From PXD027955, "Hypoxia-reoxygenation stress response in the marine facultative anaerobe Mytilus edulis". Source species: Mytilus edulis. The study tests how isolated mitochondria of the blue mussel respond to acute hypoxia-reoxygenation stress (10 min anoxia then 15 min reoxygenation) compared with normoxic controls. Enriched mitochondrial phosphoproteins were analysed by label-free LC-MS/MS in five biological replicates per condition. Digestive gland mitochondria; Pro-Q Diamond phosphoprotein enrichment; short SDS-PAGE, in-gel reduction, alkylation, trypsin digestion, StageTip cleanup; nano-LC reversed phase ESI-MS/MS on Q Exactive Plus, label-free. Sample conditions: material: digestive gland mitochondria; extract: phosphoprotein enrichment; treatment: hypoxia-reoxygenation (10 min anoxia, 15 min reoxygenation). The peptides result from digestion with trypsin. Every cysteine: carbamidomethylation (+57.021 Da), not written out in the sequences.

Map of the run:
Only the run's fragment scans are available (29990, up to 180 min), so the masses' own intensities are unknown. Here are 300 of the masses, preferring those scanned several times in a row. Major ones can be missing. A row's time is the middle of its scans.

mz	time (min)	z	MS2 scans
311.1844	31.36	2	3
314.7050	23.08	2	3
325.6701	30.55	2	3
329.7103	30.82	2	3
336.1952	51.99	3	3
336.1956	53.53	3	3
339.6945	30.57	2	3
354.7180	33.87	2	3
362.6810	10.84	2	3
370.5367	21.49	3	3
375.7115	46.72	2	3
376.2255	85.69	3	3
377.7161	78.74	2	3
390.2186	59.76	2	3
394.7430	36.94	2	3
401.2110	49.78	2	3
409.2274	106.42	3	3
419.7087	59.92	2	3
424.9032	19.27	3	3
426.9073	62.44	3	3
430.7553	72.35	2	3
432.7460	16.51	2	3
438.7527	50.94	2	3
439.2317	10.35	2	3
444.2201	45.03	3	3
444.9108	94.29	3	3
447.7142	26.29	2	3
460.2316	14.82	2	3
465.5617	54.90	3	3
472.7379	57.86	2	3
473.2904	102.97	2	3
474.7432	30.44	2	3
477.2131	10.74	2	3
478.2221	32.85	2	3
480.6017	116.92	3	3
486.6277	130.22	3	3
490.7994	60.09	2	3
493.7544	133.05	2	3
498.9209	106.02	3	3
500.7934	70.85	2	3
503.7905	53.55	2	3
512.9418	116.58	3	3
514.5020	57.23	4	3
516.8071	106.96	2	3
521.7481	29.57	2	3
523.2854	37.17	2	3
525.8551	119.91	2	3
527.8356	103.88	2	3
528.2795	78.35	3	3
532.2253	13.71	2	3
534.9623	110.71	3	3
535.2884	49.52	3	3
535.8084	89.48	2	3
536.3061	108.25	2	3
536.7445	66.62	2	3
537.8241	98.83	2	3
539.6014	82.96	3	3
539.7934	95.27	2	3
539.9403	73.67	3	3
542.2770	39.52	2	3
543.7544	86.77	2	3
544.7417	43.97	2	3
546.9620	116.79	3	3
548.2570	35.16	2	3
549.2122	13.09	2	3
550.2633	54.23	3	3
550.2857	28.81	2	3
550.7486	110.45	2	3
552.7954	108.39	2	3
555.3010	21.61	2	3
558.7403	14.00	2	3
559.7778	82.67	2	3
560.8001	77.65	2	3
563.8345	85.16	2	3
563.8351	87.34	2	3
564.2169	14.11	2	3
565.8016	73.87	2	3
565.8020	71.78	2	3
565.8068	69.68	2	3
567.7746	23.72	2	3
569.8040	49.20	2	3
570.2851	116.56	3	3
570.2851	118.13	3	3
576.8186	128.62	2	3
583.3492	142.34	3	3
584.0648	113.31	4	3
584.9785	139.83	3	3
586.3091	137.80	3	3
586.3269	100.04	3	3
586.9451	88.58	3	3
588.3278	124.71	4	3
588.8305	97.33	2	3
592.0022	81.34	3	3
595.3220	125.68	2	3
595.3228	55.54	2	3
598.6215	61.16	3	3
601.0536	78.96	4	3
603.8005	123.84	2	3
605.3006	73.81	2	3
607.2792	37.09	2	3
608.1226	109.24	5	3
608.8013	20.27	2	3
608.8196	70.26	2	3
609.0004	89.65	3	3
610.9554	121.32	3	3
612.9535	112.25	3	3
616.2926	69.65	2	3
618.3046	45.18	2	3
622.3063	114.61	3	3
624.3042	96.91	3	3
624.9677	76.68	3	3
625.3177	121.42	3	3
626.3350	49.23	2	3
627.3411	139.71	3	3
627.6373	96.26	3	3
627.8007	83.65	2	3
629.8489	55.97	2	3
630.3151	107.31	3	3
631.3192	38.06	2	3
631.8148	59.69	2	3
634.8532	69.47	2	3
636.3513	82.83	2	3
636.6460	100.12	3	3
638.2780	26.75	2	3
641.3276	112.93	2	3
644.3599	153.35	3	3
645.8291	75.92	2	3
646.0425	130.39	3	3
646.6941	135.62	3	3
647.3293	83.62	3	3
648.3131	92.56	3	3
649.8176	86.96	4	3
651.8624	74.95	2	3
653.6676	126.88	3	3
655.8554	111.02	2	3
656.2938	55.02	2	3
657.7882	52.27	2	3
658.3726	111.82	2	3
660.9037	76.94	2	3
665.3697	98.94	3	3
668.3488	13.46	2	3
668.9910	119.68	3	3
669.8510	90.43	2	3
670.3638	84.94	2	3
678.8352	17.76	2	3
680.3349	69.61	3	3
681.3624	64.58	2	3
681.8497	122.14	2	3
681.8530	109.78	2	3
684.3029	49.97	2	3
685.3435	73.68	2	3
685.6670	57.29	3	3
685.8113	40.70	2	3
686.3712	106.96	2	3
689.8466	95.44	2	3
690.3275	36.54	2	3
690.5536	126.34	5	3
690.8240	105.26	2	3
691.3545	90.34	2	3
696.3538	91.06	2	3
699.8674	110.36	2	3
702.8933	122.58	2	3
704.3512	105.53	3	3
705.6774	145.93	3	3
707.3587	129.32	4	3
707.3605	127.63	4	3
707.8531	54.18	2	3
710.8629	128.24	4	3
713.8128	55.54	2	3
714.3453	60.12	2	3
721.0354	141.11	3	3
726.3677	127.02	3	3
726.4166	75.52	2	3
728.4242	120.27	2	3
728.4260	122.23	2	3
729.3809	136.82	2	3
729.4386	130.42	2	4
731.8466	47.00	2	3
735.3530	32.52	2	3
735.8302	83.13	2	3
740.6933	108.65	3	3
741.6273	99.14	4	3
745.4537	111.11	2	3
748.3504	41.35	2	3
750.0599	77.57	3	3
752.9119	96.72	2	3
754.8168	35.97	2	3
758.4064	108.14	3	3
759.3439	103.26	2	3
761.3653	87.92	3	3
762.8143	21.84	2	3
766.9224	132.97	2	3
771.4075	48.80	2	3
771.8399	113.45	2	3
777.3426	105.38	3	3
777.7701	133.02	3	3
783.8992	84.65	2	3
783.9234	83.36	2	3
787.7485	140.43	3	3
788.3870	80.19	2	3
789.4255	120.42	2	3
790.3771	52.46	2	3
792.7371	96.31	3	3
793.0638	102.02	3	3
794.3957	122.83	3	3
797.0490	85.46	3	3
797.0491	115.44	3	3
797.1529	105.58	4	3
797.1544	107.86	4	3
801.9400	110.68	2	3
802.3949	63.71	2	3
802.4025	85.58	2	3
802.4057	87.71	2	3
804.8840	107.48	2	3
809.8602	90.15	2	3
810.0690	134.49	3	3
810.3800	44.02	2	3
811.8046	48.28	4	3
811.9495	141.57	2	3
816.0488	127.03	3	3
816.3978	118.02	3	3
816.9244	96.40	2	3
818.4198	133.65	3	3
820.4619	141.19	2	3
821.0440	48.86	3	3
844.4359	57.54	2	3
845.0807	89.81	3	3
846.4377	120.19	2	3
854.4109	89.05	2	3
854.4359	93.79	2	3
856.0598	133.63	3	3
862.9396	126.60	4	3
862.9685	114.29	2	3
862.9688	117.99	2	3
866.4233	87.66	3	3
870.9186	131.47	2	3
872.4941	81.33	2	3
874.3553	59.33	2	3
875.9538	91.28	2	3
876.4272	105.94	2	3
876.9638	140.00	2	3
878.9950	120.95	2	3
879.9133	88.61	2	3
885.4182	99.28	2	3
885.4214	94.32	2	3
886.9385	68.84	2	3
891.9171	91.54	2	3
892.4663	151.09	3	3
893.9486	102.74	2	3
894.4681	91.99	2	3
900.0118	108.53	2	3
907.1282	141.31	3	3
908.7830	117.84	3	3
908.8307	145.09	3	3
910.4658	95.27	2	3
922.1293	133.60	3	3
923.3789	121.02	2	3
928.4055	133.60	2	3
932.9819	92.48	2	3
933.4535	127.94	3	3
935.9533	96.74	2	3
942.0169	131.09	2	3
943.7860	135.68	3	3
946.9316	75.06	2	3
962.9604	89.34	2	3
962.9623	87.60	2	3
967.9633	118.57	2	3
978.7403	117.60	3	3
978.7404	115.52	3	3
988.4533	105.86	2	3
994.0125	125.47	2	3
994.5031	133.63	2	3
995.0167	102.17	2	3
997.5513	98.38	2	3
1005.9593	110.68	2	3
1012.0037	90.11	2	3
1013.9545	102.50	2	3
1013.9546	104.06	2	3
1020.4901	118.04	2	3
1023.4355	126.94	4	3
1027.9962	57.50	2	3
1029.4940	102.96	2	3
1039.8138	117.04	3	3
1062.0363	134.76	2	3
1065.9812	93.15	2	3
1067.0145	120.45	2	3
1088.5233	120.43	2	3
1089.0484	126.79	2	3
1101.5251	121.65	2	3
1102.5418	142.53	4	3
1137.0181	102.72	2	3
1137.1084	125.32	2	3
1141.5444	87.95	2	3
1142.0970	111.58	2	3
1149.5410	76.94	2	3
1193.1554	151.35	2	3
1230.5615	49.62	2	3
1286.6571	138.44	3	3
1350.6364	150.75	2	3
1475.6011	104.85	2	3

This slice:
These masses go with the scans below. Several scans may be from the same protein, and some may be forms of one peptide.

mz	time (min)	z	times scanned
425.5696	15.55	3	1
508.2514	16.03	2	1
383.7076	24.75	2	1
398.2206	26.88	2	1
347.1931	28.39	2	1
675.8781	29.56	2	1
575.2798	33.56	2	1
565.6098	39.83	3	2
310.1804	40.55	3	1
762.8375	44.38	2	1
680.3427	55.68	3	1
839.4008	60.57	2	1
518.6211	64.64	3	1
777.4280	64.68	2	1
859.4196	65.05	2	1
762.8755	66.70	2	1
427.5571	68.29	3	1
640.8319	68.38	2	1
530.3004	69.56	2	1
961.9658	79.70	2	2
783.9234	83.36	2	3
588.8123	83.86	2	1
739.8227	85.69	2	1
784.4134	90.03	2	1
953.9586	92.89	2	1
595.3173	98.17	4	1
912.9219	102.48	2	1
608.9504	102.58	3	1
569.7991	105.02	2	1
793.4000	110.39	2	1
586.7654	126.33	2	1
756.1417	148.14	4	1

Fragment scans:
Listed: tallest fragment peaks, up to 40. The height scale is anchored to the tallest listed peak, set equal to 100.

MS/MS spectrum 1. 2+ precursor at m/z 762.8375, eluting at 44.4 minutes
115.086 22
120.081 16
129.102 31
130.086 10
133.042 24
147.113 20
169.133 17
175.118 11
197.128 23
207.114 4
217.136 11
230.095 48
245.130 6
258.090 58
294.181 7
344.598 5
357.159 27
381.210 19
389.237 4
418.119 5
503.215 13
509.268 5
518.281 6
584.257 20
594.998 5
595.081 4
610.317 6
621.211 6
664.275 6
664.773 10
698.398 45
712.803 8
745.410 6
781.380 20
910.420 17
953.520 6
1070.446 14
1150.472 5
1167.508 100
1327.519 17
Ion assignments: 120.081 is immonium F, 129.102 is y1-18, 130.086 is y1-17, 133.042 is immonium C(cam), 147.113 is y1, 169.133 is a2, 197.128 is b2, 230.095 is int(PC-28), 258.090 is int(PC), 294.181 is y2, 357.159 is b3, 381.210 is y3, 418.119 is int(CPC), 509.268 is y4, 584.257 is y10(2+), 610.317 is y5, 664.275 is y11(2+), 664.773 is y11(2+)+i, 712.803 is y12(2+), 781.380 is y7, 910.420 is y8, 1070.446 is y9, 1150.472 is y10-17, 1167.508 is y10, 1327.519 is y11
Peptide: VPCPCEGNTQSFK selected as M+1
Est. probability: 0.99
Protein: RP-S7 (MEDL_6582, A0A8S3QBM3)

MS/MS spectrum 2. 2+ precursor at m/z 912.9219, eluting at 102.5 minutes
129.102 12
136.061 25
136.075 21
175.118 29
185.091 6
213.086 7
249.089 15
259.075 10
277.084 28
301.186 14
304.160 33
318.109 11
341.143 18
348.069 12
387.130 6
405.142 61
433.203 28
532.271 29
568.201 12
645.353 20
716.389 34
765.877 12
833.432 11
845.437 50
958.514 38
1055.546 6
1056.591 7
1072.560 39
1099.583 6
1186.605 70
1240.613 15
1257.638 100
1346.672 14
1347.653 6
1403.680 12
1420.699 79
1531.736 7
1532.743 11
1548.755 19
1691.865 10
Ion assignments: 136.075 is immonium Y, 175.118 is y1, 213.086 is b2-64, 249.089 is a2, 259.075 is b2-18, 277.084 is b2, 304.160 is y2, 341.143 is b3-64, 387.130 is b3-18, 405.142 is b3, 433.203 is y3, 532.271 is y4, 568.201 is b4, 645.353 is y5, 716.389 is y6, 765.877 is y13-18(2+), 845.437 is y7, 958.514 is y8, 1072.560 is y9, 1186.605 is y10, 1240.613 is y11-17, 1257.638 is y11, 1403.680 is y12-17, 1420.699 is y12, 1531.736 is y13-17, 1532.743 is y13-17+i, 1548.755 is y13
Peptide: M[Oxidation]EQYANNLEALVEER
Est. probability: 0.99
Protein: Guanylate cyclase (MEDL_48996, A0A8S3TZ56)

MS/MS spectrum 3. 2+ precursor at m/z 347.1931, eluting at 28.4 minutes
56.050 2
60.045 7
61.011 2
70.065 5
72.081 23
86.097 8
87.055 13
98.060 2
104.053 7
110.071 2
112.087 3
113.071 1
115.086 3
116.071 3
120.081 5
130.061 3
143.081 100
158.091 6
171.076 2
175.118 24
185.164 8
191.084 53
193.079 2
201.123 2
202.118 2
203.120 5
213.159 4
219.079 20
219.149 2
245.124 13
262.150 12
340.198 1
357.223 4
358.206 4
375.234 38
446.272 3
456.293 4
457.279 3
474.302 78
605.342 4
Ion assignments: no ion series assigned
Peptide: none found

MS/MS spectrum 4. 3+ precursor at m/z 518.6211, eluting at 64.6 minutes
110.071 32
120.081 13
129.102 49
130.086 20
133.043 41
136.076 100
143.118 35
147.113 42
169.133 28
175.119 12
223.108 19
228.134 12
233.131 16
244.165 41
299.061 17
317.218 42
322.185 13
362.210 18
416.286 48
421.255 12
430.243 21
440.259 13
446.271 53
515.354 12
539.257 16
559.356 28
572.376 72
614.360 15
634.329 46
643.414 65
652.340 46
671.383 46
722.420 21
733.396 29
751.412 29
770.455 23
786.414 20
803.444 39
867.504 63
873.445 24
Ion assignments: 110.071 is immonium H, 129.102 is y1-18, 130.086 is y1-17, 133.043 is immonium C(cam), 143.118 is a2, 147.113 is y1, 228.134 is int(AGV), 317.218 is y3, 416.286 is y4, 421.255 is b4, 515.354 is y5, 572.376 is y6, 634.329 is b7-18, 643.414 is y7, 652.340 is b7, 733.396 is b8-18, 751.412 is b8, 786.414 is y8-17, 803.444 is y8
Peptide: IGIHSGSVCAGVVGLK
Est. probability: 0.99
Protein: Guanylate cyclase (MEDL_48996, A0A8S3TZ56)

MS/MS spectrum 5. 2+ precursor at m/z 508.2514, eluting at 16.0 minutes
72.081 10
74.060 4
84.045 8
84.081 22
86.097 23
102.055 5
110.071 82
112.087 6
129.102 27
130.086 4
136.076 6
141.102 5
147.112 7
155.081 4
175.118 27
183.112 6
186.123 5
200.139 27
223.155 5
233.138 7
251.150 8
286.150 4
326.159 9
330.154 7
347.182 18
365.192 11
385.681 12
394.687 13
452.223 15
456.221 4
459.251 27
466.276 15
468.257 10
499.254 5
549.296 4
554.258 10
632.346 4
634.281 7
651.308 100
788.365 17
Ion assignments: 84.045 is immonium E-18, 86.097 is immonium L/I, 102.055 is immonium E, 110.071 is immonium H, 112.087 is immonium R-17, 136.076 is immonium Y, 175.118 is y1, 200.139 is a2, 223.155 is int(IH-28), 251.150 is int(IH), 286.150 is y2-18, 326.159 is y5(2+), 347.182 is b3-18, 365.192 is b3, 385.681 is y6-18(2+), 394.687 is y6(2+), 554.258 is y4, 634.281 is y5-17, 651.308 is y5, 788.365 is y6
Peptide: NIHPYSER
Est. probability: 0.75
Lower-ranked matches: something unlisted [0.25]
Protein: WSC domain-containing protein (MEDL_47265, A0A8S3TLT4), if the peptide is right

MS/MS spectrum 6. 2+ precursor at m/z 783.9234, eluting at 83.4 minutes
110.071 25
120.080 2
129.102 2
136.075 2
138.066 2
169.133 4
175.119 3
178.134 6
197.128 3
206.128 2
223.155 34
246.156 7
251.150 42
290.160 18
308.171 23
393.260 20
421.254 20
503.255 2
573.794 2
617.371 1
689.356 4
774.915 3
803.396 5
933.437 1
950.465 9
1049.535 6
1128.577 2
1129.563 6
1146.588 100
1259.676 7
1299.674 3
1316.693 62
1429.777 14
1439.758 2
Ion assignments: 110.071 is immonium H, 120.080 is immonium F, 169.133 is int(PV-28), 175.119 is y1, 197.128 is int(PV), 223.155 is a2, 246.156 is y2, 251.150 is b2, 290.160 is b3-18, 308.171 is b3, 393.260 is a4, 421.254 is b4, 503.255 is y4, 573.794 is y10(2+), 617.371 is b6, 689.356 is y6, 774.915 is precursor-18(2+), 803.396 is y7, 933.437 is y8-17, 950.465 is y8, 1049.535 is y9, 1128.577 is y10-18, 1129.563 is y10-17, 1146.588 is y10, 1259.676 is y11, 1299.674 is y12-17, 1316.693 is y12, 1429.777 is y13
Peptide: HLGLPVFNSVQEAR
Est. probability: 0.99
Protein: Succinate--CoA ligase [ADP/GDP-forming] subunit alpha, mitochondrial (MEDL_16659, A0A8S3R089)

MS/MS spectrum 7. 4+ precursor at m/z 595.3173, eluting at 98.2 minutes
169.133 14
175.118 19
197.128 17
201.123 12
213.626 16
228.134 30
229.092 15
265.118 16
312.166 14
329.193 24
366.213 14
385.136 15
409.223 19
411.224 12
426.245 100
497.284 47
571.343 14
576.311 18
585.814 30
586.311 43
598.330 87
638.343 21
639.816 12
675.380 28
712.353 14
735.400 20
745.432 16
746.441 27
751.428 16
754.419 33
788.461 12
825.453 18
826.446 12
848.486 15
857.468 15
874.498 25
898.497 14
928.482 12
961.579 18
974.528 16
Ion assignments: 169.133 is int(PV-28), 175.118 is y1, 197.128 is int(PV), 201.123 is int(IS), 213.626 is y4(2+), 228.134 is int(AGV), 229.092 is b2, 312.166 is y3-17, 329.193 is y3, 409.223 is y4-17, 426.245 is y4, 497.284 is y5, 598.330 is y6, 712.353 is b14-17(2+), 754.419 is y8, 825.453 is y9
Peptide: NNNSGPNAKPVISFIAGVTAPPGR
Est. probability: 0.90
Protein: Succinate--CoA ligase [ADP/GDP-forming] subunit alpha, mitochondrial (MEDL_16659, A0A8S3R089)

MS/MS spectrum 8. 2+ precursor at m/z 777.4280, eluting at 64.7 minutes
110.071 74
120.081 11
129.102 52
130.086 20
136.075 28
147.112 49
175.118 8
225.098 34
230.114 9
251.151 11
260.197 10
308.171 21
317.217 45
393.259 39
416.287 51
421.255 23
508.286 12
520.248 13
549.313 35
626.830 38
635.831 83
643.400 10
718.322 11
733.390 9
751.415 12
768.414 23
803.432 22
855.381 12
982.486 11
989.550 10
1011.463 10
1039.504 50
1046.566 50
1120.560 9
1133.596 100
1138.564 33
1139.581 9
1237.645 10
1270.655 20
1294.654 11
The same neutral mass as scan 4, at another charge and at about the same time. Shared peaks include that scan's b4, b8, y1, y3 and y4.
Ion assignments: 110.071 is immonium H, 129.102 is y1-18, 130.086 is y1-17, 147.112 is y1, 225.098 is int(HS), 251.151 is int(IH), 260.197 is y2, 308.171 is int(GIH), 317.217 is y3, 393.259 is a4, 416.287 is y4, 421.255 is b4, 508.286 is b5, 520.248 is b11(2+), 626.830 is y13-18(2+), 635.831 is y13(2+), 733.390 is b8-18, 751.415 is b8, 768.414 is precursor-18(2+), 989.550 is y10, 1039.504 is b11, 1046.566 is y11, 1120.560 is b12-18, 1133.596 is y12, 1138.564 is b12, 1237.645 is b13, 1270.655 is y13, 1294.654 is b14
Peptide: IGIHSGSVCAGVVGLK
Est. probability: 0.99
Protein: Guanylate cyclase (MEDL_48996, A0A8S3TZ56)

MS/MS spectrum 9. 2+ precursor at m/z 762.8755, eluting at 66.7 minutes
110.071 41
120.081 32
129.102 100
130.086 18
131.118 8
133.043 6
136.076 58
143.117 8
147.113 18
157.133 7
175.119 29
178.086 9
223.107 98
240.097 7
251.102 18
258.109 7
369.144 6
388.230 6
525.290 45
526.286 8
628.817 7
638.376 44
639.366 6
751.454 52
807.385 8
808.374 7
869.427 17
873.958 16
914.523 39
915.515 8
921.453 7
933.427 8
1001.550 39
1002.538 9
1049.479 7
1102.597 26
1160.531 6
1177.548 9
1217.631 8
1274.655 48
Ion assignments: 110.071 is immonium H, 136.076 is immonium Y, 175.119 is y1, 223.107 is a2, 251.102 is b2, 388.230 is y3, 525.290 is y4, 628.817 is y11-18(2+), 638.376 is y5, 751.454 is y6, 914.523 is y7, 1001.550 is y8, 1102.597 is y9, 1217.631 is y10, 1274.655 is y11
Peptide: SYGDTSYIIHNVR
Est. probability: 0.99
Protein: WSC domain-containing protein (MEDL_47265, A0A8S3TLT4)

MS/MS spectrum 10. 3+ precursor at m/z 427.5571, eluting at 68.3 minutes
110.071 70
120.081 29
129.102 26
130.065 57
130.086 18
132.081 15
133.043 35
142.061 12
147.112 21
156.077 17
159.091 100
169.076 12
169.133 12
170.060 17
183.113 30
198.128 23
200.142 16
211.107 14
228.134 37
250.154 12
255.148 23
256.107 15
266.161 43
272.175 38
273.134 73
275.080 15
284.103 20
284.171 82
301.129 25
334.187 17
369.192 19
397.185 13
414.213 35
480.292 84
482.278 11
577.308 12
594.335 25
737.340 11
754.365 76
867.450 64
Ion assignments: 110.071 is immonium H, 129.102 is y1-18, 130.086 is y1-17, 133.043 is immonium C(cam), 147.112 is y1, 159.091 is immonium W, 200.142 is a2, 211.107 is b2-17, 228.134 is b2, 266.161 is y2-18, 273.134 is int(NW-28), 275.080 is int(CN), 284.171 is y2, 301.129 is int(NW), 334.187 is int(PVH), 397.185 is b3-17, 414.213 is b3, 480.292 is y4, 577.308 is y5-17, 594.335 is y5, 737.340 is y6-17, 754.365 is y6, 867.450 is y7
Peptide: INWLCNPVHK
Est. probability: 0.99
Protein: Ribosomal protein L15 (MEDL_68609, A0A8S3VI04)

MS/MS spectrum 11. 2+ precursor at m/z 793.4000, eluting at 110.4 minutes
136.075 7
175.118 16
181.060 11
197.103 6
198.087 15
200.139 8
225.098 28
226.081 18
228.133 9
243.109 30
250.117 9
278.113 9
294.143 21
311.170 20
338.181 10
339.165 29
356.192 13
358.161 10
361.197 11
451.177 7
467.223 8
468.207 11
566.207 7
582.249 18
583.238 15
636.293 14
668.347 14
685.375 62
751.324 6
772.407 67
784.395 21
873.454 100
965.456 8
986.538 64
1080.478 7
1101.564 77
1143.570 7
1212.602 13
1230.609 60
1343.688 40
Ion assignments: 175.118 is y1, 200.139 is int(NL-28), 225.098 is b2-18, 226.081 is b2-17, 228.133 is int(NL), 243.109 is b2, 338.181 is b3-18, 339.165 is b3-17, 356.192 is b3, 358.161 is int(LED), 361.197 is y2, 467.223 is b4-18, 468.207 is b4-17, 582.249 is b5-18, 583.238 is b5-17, 668.347 is y5-17, 685.375 is y5, 772.407 is y6, 784.395 is precursor-18(2+), 873.454 is y7, 986.538 is y8, 1101.564 is y9, 1212.602 is y10-18, 1230.609 is y10, 1343.688 is y11
Peptide: QNLEDLTSPNLWR
Est. probability: 0.99
Protein: AQP4 (MEDL_45164, A0A8S3TG22)

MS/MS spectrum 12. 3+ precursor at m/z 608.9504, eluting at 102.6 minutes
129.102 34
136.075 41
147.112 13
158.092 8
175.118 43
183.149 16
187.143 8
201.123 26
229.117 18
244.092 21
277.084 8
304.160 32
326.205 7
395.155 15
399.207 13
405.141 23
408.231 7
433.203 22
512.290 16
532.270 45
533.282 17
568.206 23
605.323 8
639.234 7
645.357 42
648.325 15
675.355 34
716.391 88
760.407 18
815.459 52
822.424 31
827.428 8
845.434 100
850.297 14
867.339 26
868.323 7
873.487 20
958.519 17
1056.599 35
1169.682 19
Same neutral mass as scan 2, at another charge and at about the same time. Recurring here: scan 2's y1, y2, y3, y4, y5, y6, y7 and y8.
Ion assignments: 136.075 is immonium Y, 158.092 is y1-17, 175.118 is y1, 201.123 is int(VE-28), 229.117 is int(VE), 277.084 is b2, 304.160 is y2, 405.141 is b3, 433.203 is y3, 532.270 is y4, 568.206 is b4, 645.357 is y5, 716.391 is y6, 827.428 is y7-18, 845.434 is y7, 850.297 is b7-17, 958.519 is y8
Peptide: M[Oxidation]EQYANNLEALVEER
Est. probability: 0.99
Protein: Guanylate cyclase (MEDL_48996, A0A8S3TZ56)

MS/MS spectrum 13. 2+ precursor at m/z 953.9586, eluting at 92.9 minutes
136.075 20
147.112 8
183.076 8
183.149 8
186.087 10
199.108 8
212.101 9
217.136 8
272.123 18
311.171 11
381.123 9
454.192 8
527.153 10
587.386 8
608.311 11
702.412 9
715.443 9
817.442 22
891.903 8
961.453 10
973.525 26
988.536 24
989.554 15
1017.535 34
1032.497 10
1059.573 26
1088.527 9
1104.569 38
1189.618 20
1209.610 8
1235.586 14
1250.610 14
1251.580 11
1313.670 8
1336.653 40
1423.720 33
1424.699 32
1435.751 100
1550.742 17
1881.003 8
Ion assignments: 147.112 is y1, 183.076 is b2-18, 272.123 is int(GVD), 454.192 is b5-18, 608.311 is y6, 1017.535 is y10, 1104.569 is y11, 1336.653 is y13, 1550.742 is y15
Peptide: EAGVDVTMSPAQLGTTMAK
Est. probability: 0.90
Protein: Succinate--CoA ligase [ADP/GDP-forming] subunit alpha, mitochondrial (MEDL_16659, A0A8S3R089)

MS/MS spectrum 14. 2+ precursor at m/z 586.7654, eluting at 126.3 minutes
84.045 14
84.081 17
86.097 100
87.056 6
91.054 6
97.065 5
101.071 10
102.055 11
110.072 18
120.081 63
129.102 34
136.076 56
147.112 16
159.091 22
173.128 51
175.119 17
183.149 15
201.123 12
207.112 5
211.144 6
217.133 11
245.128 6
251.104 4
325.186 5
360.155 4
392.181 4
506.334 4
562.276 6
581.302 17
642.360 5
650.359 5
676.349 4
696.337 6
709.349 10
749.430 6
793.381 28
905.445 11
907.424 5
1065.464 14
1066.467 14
Ion assignments: no ion series assigned
Peptide: unknown

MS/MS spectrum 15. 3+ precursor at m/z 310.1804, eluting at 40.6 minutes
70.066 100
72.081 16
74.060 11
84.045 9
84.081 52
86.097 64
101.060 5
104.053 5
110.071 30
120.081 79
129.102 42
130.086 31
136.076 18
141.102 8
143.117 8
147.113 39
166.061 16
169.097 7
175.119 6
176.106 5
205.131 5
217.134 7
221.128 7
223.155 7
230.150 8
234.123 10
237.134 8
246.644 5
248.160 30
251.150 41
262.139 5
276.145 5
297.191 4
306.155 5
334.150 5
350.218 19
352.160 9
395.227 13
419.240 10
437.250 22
Ion assignments: 70.066 is immonium P, 72.081 is immonium V, 74.060 is y1(2+), 84.081 is immonium K-17, 86.097 is immonium L/I, 110.071 is immonium H, 120.081 is immonium F, 129.102 is y1-18, 130.086 is y1-17, 147.113 is y1, 223.155 is a2, 230.150 is y2-18, 237.134 is int(HV), 246.644 is y4(2+), 248.160 is y2, 251.150 is b2, 350.218 is b3, 395.227 is y3, 419.240 is b4-18, 437.250 is b4
Peptide: IHVSPFTK
Est. probability: 0.99
Protein: Guanylate cyclase (MEDL_48996, A0A8S3TZ56)

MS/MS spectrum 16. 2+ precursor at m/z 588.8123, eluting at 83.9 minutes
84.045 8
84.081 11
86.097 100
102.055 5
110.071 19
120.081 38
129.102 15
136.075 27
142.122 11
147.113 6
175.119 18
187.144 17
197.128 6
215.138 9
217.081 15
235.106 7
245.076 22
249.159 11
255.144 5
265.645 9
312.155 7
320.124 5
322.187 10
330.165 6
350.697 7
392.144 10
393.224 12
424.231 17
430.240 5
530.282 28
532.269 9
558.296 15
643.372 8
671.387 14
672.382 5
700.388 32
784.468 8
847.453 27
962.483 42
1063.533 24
Ion assignments: 86.097 is immonium L/I, 110.071 is immonium H, 120.081 is immonium F, 175.119 is y1, 187.144 is a2, 197.128 is b2-18, 215.138 is b2, 217.081 is int(TD), 312.155 is b3-18, 320.124 is int(DFG), 322.187 is y2, 330.165 is b3, 350.697 is y6(2+), 393.224 is y3, 424.231 is y7(2+), 530.282 is y4, 532.269 is y9(2+), 643.372 is y5, 700.388 is y6, 847.453 is y7, 962.483 is y8, 1063.533 is y9
Peptide: ITDFGLHAFR
Est. probability: 0.99
Protein: Guanylate cyclase (MEDL_48996, A0A8S3TZ56)

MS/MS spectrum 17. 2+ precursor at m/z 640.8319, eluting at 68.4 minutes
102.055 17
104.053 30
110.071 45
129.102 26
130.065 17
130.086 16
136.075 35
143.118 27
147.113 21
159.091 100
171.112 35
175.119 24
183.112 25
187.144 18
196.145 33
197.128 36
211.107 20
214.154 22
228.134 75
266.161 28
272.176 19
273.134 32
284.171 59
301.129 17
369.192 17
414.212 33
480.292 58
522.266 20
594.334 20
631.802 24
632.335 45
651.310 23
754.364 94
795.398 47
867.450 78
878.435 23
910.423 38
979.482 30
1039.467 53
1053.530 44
Same neutral mass as scan 10, at another charge and at about the same time. Shared peaks include scan 10's b2, b3, y1, y2, y4, y5, y6 and y7.
Ion assignments: 110.071 is immonium H, 129.102 is y1-18, 130.086 is y1-17, 147.113 is y1, 159.091 is immonium W, 197.128 is int(PV), 211.107 is b2-17, 228.134 is b2, 266.161 is y2-18, 273.134 is int(NW-28), 284.171 is y2, 301.129 is int(NW), 414.212 is b3, 480.292 is y4, 594.334 is y5, 754.364 is y6, 867.450 is y7, 979.482 is b8-18, 1053.530 is y8
Peptide: INWLCNPVHK
Est. probability: 0.99
Protein: Ribosomal protein L15 (MEDL_68609, A0A8S3VI04)

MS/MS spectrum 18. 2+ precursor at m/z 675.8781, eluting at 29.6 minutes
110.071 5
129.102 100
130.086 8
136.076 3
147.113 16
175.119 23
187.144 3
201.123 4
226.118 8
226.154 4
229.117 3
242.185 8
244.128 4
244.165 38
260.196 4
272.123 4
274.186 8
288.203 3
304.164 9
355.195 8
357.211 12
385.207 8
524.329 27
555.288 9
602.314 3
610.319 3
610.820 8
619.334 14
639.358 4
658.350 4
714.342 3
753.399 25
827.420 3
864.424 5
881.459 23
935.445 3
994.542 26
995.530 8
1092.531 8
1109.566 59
Ion assignments: 110.071 is immonium H, 175.119 is y1, 201.123 is int(DL-28), 229.117 is int(DL), 242.185 is b2, 244.128 is int(KD), 274.186 is y2, 357.211 is b3, 524.329 is y4, 555.288 is y9(2+), 610.820 is y10-17(2+), 619.334 is y10(2+), 639.358 is y5, 753.399 is y6, 827.420 is b7, 864.424 is y7-17, 881.459 is y7, 994.542 is y8, 1092.531 is y9-17, 1109.566 is y9
Peptide: IKDLQNDHIVR
Est. probability: 0.99
Protein: Guanylate cyclase (MEDL_48996, A0A8S3TZ56)

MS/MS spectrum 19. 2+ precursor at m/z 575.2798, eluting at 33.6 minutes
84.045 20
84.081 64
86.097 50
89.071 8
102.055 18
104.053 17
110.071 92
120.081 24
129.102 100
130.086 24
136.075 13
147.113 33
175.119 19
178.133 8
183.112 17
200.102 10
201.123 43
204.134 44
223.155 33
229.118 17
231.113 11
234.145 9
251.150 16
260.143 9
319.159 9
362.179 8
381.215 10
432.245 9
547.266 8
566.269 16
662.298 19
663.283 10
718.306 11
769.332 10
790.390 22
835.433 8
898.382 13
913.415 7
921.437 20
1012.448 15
Ion assignments: 84.045 is immonium E-18, 84.081 is immonium K-17, 86.097 is immonium L/I, 102.055 is a1, 104.053 is immonium M, 129.102 is y1-18, 130.086 is y1-17, 147.113 is y1, 201.123 is a2, 204.134 is y2, 229.118 is b2, 260.143 is int(MK), 319.159 is y3, 432.245 is y4, 547.266 is y5, 566.269 is precursor-18(2+), 662.298 is y6, 718.306 is b6, 790.390 is y7, 921.437 is y8
Peptide: EVMKDDLDGK
Est. probability: 0.90
Protein: Inositol phosphatase domain-containing protein (MEDL_62838, A0A8S3V3Z9)

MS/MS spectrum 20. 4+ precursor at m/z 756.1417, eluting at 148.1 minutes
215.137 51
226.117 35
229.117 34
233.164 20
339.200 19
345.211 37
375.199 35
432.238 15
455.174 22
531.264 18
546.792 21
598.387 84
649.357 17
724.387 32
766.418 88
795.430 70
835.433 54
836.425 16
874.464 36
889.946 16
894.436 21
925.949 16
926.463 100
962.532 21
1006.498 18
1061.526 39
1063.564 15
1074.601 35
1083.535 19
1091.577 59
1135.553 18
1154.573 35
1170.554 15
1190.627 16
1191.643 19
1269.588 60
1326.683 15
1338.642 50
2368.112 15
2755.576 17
Ion assignments: 229.117 is b2, 345.211 is y3, 894.436 is y7, 1170.554 is y9, 1338.642 is y11
Peptide: DIEQILHQYTTLVKPAFEEFCLPTK selected as M+1
Est. probability: 0.60
Lower-ranked matches: something unlisted [0.40]
Protein: uridine/cytidine kinase (MEDL_49020, A0A8S3TYV2), if the peptide is right

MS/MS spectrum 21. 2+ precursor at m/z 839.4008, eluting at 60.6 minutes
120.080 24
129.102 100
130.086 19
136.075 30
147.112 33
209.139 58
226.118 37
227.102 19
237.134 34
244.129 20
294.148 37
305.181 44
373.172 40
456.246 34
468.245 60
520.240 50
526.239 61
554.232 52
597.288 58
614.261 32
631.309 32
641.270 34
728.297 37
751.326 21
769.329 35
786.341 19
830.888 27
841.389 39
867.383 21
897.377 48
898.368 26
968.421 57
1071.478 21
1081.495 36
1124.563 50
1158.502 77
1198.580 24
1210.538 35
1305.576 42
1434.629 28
Ion assignments: 120.080 is immonium F, 129.102 is y1-18, 130.086 is y1-17, 136.075 is immonium Y, 147.112 is y1, 305.181 is y3, 468.245 is y4, 526.239 is a5, 554.232 is b5, 597.288 is y5, 631.309 is y11(2+), 641.270 is b6, 751.326 is b7-18, 769.329 is b7, 830.888 is precursor-17(2+), 897.377 is b8, 968.421 is b9, 1081.495 is b10, 1124.563 is y10, 1210.538 is b11
Peptide: [Gln->pyro-Glu]-QGTFHSQQAIEYGTK
Est. probability: 0.99
Protein: Succinate--CoA ligase [ADP/GDP-forming] subunit alpha, mitochondrial (MEDL_16659, A0A8S3R089)

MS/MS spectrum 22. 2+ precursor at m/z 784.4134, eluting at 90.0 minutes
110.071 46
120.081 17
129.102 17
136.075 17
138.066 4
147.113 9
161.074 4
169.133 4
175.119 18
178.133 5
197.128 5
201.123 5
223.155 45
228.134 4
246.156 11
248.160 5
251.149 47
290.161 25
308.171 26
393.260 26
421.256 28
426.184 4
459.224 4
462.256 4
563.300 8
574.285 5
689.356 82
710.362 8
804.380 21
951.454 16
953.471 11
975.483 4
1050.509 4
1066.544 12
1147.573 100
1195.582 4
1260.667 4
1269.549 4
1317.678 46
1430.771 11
Relative to scan 6, the neutral mass is about 0.98 Da heavier. The peaks in common include that scan's b2, b3, b4, y1, y2 and y6. Moved by the same mass, divided by the ion's charge: that scan's y7 to 804.380, y8 to 951.454, y9 to 1050.509, y10 to 1147.573, y10(2+) to 574.285.
Ion assignments: 110.071 is immonium H, 120.081 is immonium F, 169.133 is int(PV-28), 175.119 is y1, 197.128 is int(PV), 223.155 is a2, 228.134 is int(VQ), 246.156 is y2, 251.149 is b2, 290.161 is b3-18, 308.171 is b3, 393.260 is a4, 421.256 is b4, 459.224 is int(PVFN[Deamidated]), 574.285 is y10(2+), 689.356 is y6, 804.380 is y7, 951.454 is y8, 1050.509 is y9, 1147.573 is y10, 1260.667 is y11, 1317.678 is y12, 1430.771 is y13
Peptide: HLGLPVFN[Deamidated]SVQEAR
Est. probability: 0.98
Protein: Succinate--CoA ligase [ADP/GDP-forming] subunit alpha, mitochondrial (MEDL_16659, A0A8S3R089)

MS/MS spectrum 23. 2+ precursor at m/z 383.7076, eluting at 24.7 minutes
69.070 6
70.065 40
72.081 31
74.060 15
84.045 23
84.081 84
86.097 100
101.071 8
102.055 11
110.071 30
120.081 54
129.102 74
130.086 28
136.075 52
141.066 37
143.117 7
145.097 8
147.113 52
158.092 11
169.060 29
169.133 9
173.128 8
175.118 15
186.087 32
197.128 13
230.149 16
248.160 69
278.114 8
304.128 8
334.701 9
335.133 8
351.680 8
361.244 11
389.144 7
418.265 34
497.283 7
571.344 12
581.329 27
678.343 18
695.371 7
Ion assignments: 74.060 is immonium T, 84.081 is immonium K-17, 86.097 is immonium L/I, 129.102 is y1-18, 130.086 is y1-17, 136.075 is immonium Y, 147.113 is y1, 158.092 is a2, 169.060 is b2-17, 186.087 is b2, 230.149 is y2-18, 248.160 is y2, 278.114 is int(NY), 335.133 is int(NYG), 361.244 is y3, 389.144 is b4-17, 418.265 is y4, 581.329 is y5, 678.343 is y6-17, 695.371 is y6
Peptide: ANYGITK
Est. probability: 0.99
Protein: HNRNPUL1 (MEDL_64913, A0A8S3V861)

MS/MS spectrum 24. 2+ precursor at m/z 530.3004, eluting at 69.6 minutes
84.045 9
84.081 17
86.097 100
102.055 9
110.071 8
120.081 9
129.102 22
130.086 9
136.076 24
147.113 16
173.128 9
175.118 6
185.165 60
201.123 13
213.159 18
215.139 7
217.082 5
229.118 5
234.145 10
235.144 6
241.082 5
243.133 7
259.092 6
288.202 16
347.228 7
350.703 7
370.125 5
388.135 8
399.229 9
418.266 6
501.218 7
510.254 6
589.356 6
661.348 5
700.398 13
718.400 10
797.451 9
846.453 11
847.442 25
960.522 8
Ion assignments: 84.045 is immonium E-18, 84.081 is immonium K-17, 86.097 is immonium L/I, 102.055 is immonium E, 129.102 is y1-18, 130.086 is y1-17, 147.113 is y1, 173.128 is int(IS-28), 185.165 is a2, 201.123 is int(IS), 213.159 is b2, 215.139 is int(LE-28), 234.145 is y2, 241.082 is int(EE-18), 243.133 is int(LE), 259.092 is int(EE), 347.228 is y3, 370.125 is int(EEE-18), 388.135 is int(EEE), 501.218 is int(LEEE), 589.356 is y5, 718.400 is y6, 847.442 is y7, 960.522 is y8
Peptide: VLEEELISK
Est. probability: 0.99
Protein: CUL3 (MEDL_20679, A0A8S3RAM4)

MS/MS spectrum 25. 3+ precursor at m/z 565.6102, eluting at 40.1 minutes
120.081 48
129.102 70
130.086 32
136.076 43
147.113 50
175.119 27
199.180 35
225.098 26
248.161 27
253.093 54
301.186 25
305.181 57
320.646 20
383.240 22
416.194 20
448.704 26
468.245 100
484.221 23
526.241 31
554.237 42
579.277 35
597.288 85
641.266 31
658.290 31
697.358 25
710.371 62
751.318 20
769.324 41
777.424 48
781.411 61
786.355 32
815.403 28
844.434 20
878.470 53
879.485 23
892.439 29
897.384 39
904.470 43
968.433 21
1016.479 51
Compared with scan 21, the neutral mass is about 17.02 Da heavier. Recurring here: that scan's y1, y3, y4 and y5. Moved by the same mass: scan 21's b6 to 658.290, b7 to 786.355.
Ion assignments: 120.081 is immonium F, 129.102 is y1-18, 130.086 is y1-17, 136.076 is immonium Y, 147.113 is y1, 225.098 is int(HS), 248.161 is y2, 305.181 is y3, 320.646 is b6-18(2+), 416.194 is b4-18, 448.704 is b8-18(2+), 468.245 is y4, 484.221 is b9-18(2+), 554.237 is b5-17, 579.277 is y5-18, 597.288 is y5, 641.266 is b6-17, 658.290 is b6, 710.371 is y6, 769.324 is b7-17, 781.411 is y7, 786.355 is b7, 892.439 is y8-17, 897.384 is b8-17
Peptide: QGTFHSQQAIEYGTK
Est. probability: 0.99
Protein: Succinate--CoA ligase [ADP/GDP-forming] subunit alpha, mitochondrial (MEDL_16659, A0A8S3R089)

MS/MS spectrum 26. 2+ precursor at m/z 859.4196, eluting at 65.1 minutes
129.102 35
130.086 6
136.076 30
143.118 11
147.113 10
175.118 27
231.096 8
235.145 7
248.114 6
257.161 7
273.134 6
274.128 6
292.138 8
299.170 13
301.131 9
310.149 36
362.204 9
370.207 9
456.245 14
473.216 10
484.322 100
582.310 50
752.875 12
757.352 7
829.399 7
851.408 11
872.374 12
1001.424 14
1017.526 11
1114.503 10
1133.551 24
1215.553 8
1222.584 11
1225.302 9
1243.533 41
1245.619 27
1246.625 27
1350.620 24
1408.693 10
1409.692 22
Ion assignments: 136.076 is immonium Y, 175.118 is y1, 257.161 is y2-17, 292.138 is b3-18, 310.149 is b3, 473.216 is b4, 484.322 is y4, 1017.526 is y9, 1245.619 is y11, 1246.625 is y11+i, 1408.693 is y12
Peptide: ATHYLDTSTEDPIVR
Est. probability: 0.90
Protein: CUL3 (MEDL_20679, A0A8S3RAM4)

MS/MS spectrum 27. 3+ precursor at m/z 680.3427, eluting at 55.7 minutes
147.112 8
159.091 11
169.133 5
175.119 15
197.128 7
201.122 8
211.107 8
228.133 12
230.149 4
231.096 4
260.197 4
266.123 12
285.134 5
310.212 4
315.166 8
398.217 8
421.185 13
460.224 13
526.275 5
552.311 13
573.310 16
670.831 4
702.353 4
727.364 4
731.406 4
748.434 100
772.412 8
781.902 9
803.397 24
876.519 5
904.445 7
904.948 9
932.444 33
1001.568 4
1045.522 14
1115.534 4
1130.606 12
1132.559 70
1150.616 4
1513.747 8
Ion assignments: 175.119 is y1, 310.212 is int(PVL), 398.217 is b3, 526.275 is b4, 552.311 is y4, 731.406 is y6-17, 748.434 is y6, 876.519 is y7, 1513.747 is y12
Peptide: IFHQAYENCKPVLYTR
Est. probability: 0.90
Protein: RP-S7 (MEDL_6582, A0A8S3QBM3)

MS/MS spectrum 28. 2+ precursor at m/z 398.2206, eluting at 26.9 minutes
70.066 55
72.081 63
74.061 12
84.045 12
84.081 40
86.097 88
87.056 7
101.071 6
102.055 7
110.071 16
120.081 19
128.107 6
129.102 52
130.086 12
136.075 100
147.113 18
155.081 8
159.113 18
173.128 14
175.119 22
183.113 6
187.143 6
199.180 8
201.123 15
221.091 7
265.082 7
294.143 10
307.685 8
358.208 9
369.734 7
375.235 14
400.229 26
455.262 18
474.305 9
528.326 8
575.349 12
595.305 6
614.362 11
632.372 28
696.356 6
Ion assignments: 72.081 is immonium V, 74.061 is immonium T, 136.075 is immonium Y, 175.119 is y1, 221.091 is b2, 294.143 is a3, 307.685 is y6-18(2+), 358.208 is y3-17, 375.235 is y3, 474.305 is y4, 575.349 is y5, 614.362 is y6-18, 632.372 is y6
Peptide: YGTVTVR
Est. probability: 0.99
Protein: Beta-1,3-glucan-binding protein (MEDL_44960, A0A8S3TU16)

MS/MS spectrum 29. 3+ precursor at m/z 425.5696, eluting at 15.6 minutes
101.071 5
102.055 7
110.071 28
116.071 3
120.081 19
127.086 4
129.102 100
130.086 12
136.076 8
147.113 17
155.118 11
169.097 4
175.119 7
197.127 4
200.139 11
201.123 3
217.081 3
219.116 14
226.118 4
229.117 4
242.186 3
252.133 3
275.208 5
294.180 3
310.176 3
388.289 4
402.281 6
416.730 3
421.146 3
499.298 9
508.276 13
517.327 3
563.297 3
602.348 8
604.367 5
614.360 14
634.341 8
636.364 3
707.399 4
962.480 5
Ion assignments: 102.055 is immonium E, 129.102 is y1-18, 130.086 is y1-17, 147.113 is y1, 200.139 is b2, 275.208 is y2, 388.289 is y3, 604.367 is y5, 962.480 is y8
Peptide: AKIDENSELKK
Est. probability: 0.99
Protein: Isocitrate dehydrogenase [NADP] (MEDL_16688, A0A8S3QY77)

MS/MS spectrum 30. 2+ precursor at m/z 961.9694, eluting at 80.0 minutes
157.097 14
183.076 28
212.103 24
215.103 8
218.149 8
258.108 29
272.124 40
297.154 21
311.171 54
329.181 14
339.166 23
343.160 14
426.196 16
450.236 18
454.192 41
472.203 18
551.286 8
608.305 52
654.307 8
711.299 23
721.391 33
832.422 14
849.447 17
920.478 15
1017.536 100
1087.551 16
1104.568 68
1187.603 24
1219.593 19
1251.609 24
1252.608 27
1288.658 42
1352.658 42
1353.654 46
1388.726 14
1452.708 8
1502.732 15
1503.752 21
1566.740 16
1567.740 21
Against scan 13, this peptide measures about 16.02 Da heavier. Shared peaks include that scan's y6, y10 and y11. Shifted by that mass: that scan's y13 to 1352.658, y15 to 1566.740.
Ion assignments: 157.097 is int(GV), 183.076 is b2-18, 215.103 is int(VD), 218.149 is y2, 258.108 is b3, 272.124 is int(GVD), 297.154 is int(PAQ), 339.166 is b4-18, 343.160 is int(AGVD), 450.236 is y4, 454.192 is b5-18, 472.203 is b5, 551.286 is y5, 608.305 is y6, 654.307 is b7-18, 721.391 is y7, 832.422 is y8-17, 849.447 is y8, 920.478 is y9, 1017.536 is y10, 1087.551 is y11-17, 1104.568 is y11, 1187.603 is y12-64, 1251.609 is y12, 1252.608 is y12+i, 1288.658 is y13-64, 1352.658 is y13, 1353.654 is y13+i, 1566.740 is y15, 1567.740 is y15+i
Peptide: EAGVDVTM[Oxidation]SPAQLGTTMAK
Est. probability: 0.90
Protein: Succinate--CoA ligase [ADP/GDP-forming] subunit alpha, mitochondrial (MEDL_16659, A0A8S3R089)

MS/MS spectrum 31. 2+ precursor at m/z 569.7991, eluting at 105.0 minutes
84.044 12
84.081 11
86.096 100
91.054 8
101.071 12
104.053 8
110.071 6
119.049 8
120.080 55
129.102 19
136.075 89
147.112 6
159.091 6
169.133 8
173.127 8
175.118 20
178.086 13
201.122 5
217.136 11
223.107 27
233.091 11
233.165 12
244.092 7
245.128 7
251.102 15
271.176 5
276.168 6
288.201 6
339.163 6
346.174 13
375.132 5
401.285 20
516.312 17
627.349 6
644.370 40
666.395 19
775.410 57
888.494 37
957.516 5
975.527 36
Ion assignments: 84.044 is immonium Q-17, 86.096 is immonium L/I, 101.071 is immonium Q, 104.053 is immonium M, 136.075 is immonium Y, 173.127 is int(SL-28), 175.118 is y1, 201.122 is int(SL), 217.136 is int(LM-28), 223.107 is a2, 233.091 is b2-18, 244.092 is int(QD), 245.128 is int(LM), 251.102 is b2, 271.176 is y2-17, 288.201 is y2, 346.174 is b3-18, 375.132 is int(MQD), 401.285 is y3, 516.312 is y4, 627.349 is y5-17, 644.370 is y5, 775.410 is y6, 888.494 is y7, 957.516 is y8-18, 975.527 is y8
Peptide: YSLMQDILR
Est. probability: 0.99
Protein: Guanylate cyclase (MEDL_48996, A0A8S3TZ56)

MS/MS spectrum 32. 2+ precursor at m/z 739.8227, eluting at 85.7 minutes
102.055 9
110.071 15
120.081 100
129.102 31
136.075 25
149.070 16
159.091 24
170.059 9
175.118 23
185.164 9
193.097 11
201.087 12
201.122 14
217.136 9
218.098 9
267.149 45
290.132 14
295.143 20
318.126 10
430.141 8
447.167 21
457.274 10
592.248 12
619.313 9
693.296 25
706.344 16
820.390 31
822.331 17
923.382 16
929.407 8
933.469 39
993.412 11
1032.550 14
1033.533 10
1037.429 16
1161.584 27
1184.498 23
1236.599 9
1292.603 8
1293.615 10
Ion assignments: 102.055 is immonium E, 120.081 is immonium F, 175.118 is y1, 267.149 is a2, 295.143 is b2, 447.167 is y3-17, 592.248 is y5, 693.296 is y6, 822.331 is y7, 923.382 is y8, 1037.429 is y9, 1184.498 is y10
Peptide: FFFNTETGACER
Est. probability: 0.99
Protein: TFPI (MEDL_26718, A0A8S3S710)
Probably co-isolated: WMEVINSATNSAR [z=2] - 318.126 is b2, 619.313 is y6, 706.344 is y7, 820.390 is y8, 933.469 is y9, 1161.584 is y11

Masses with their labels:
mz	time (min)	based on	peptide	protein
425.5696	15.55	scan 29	AKIDENSELKK	Isocitrate dehydrogenase [NADP] (A0A8S3QY77)
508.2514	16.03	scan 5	NIHPYSER (uncertain)	WSC domain-containing protein (A0A8S3TLT4), if the peptide is right
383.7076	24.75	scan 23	ANYGITK	HNRNPUL1 (A0A8S3V861)
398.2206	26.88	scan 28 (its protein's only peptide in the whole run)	YGTVTVR	Beta-1,3-glucan-binding protein (A0A8S3TU16) (rests on one peptide)
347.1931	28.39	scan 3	not assigned	-
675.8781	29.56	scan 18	IKDLQNDHIVR	Guanylate cyclase (A0A8S3TZ56)
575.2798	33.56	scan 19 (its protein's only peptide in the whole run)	EVMKDDLDGK	Inositol phosphatase domain-containing protein (A0A8S3V3Z9) (rests on one peptide)
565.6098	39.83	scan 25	QGTFHSQQAIEYGTK	Succinate--CoA ligase [ADP/GDP-forming] subunit alpha, mitochondrial (A0A8S3R089)
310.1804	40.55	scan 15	IHVSPFTK	Guanylate cyclase (A0A8S3TZ56)
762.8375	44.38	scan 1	VPCPCEGNTQSFK selected as M+1	RP-S7 (A0A8S3QBM3)
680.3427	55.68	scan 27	IFHQAYENCKPVLYTR	RP-S7 (A0A8S3QBM3)
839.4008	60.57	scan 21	[Gln->pyro-Glu]-QGTFHSQQAIEYGTK	Succinate--CoA ligase [ADP/GDP-forming] subunit alpha, mitochondrial (A0A8S3R089)
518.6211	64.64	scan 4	IGIHSGSVCAGVVGLK	Guanylate cyclase (A0A8S3TZ56)
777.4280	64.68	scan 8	IGIHSGSVCAGVVGLK	Guanylate cyclase (A0A8S3TZ56)
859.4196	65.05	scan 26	ATHYLDTSTEDPIVR	CUL3 (A0A8S3RAM4)
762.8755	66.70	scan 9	SYGDTSYIIHNVR	WSC domain-containing protein (A0A8S3TLT4)
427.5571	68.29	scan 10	INWLCNPVHK	Ribosomal protein L15 (A0A8S3VI04)
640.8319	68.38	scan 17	INWLCNPVHK	Ribosomal protein L15 (A0A8S3VI04)
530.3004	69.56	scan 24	VLEEELISK	CUL3 (A0A8S3RAM4)
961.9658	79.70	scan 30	EAGVDVTM[Oxidation]SPAQLGTTMAK	Succinate--CoA ligase [ADP/GDP-forming] subunit alpha, mitochondrial (A0A8S3R089)
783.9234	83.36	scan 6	HLGLPVFNSVQEAR	Succinate--CoA ligase [ADP/GDP-forming] subunit alpha, mitochondrial (A0A8S3R089)
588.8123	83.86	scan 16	ITDFGLHAFR	Guanylate cyclase (A0A8S3TZ56)
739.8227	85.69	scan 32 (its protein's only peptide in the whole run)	FFFNTETGACER	TFPI (A0A8S3S710) (rests on one peptide)
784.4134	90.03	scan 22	HLGLPVFN[Deamidated]SVQEAR	Succinate--CoA ligase [ADP/GDP-forming] subunit alpha, mitochondrial (A0A8S3R089)
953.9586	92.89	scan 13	EAGVDVTMSPAQLGTTMAK	Succinate--CoA ligase [ADP/GDP-forming] subunit alpha, mitochondrial (A0A8S3R089)
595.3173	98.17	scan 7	NNNSGPNAKPVISFIAGVTAPPGR	Succinate--CoA ligase [ADP/GDP-forming] subunit alpha, mitochondrial (A0A8S3R089)
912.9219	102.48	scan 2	M[Oxidation]EQYANNLEALVEER	Guanylate cyclase (A0A8S3TZ56)
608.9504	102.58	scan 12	M[Oxidation]EQYANNLEALVEER	Guanylate cyclase (A0A8S3TZ56)
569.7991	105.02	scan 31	YSLMQDILR	Guanylate cyclase (A0A8S3TZ56)
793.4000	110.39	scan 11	QNLEDLTSPNLWR	AQP4 (A0A8S3TG22)
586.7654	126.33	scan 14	not assigned	-
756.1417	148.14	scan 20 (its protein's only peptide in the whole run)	DIEQILHQYTTLVKPAFEEFCLPTK selected as M+1 (uncertain)	uridine/cytidine kinase (A0A8S3TYV2), if the peptide is right (rests on one peptide)

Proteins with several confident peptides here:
- Scans 1 and 27: 2 peptides of RP-S7 (MEDL_6582, A0A8S3QBM3). These scans cover residues 132-147 and 158-170 of its 230 residues.
- Scans 2, 4, 8, 12, 15, 16, 18 and 31: 6 peptides of Guanylate cyclase (MEDL_48996, A0A8S3TZ56). These scans cover residues 582-592, 632-640, 671-680, 820-834, 973-988 and 1014-1021 of its 1066 residues.
- Scans 6, 7, 13, 21, 22, 25 and 30: 4 peptides of Succinate--CoA ligase [ADP/GDP-forming] subunit alpha, mitochondrial (MEDL_16659, A0A8S3R089). These scans cover residues 47-61, 75-88, 252-275 and 300-318 of its 325 residues.
- Scans 24 and 26: 2 peptides of CUL3 (MEDL_20679, A0A8S3RAM4). These scans cover residues 240-263 of its 765 residues.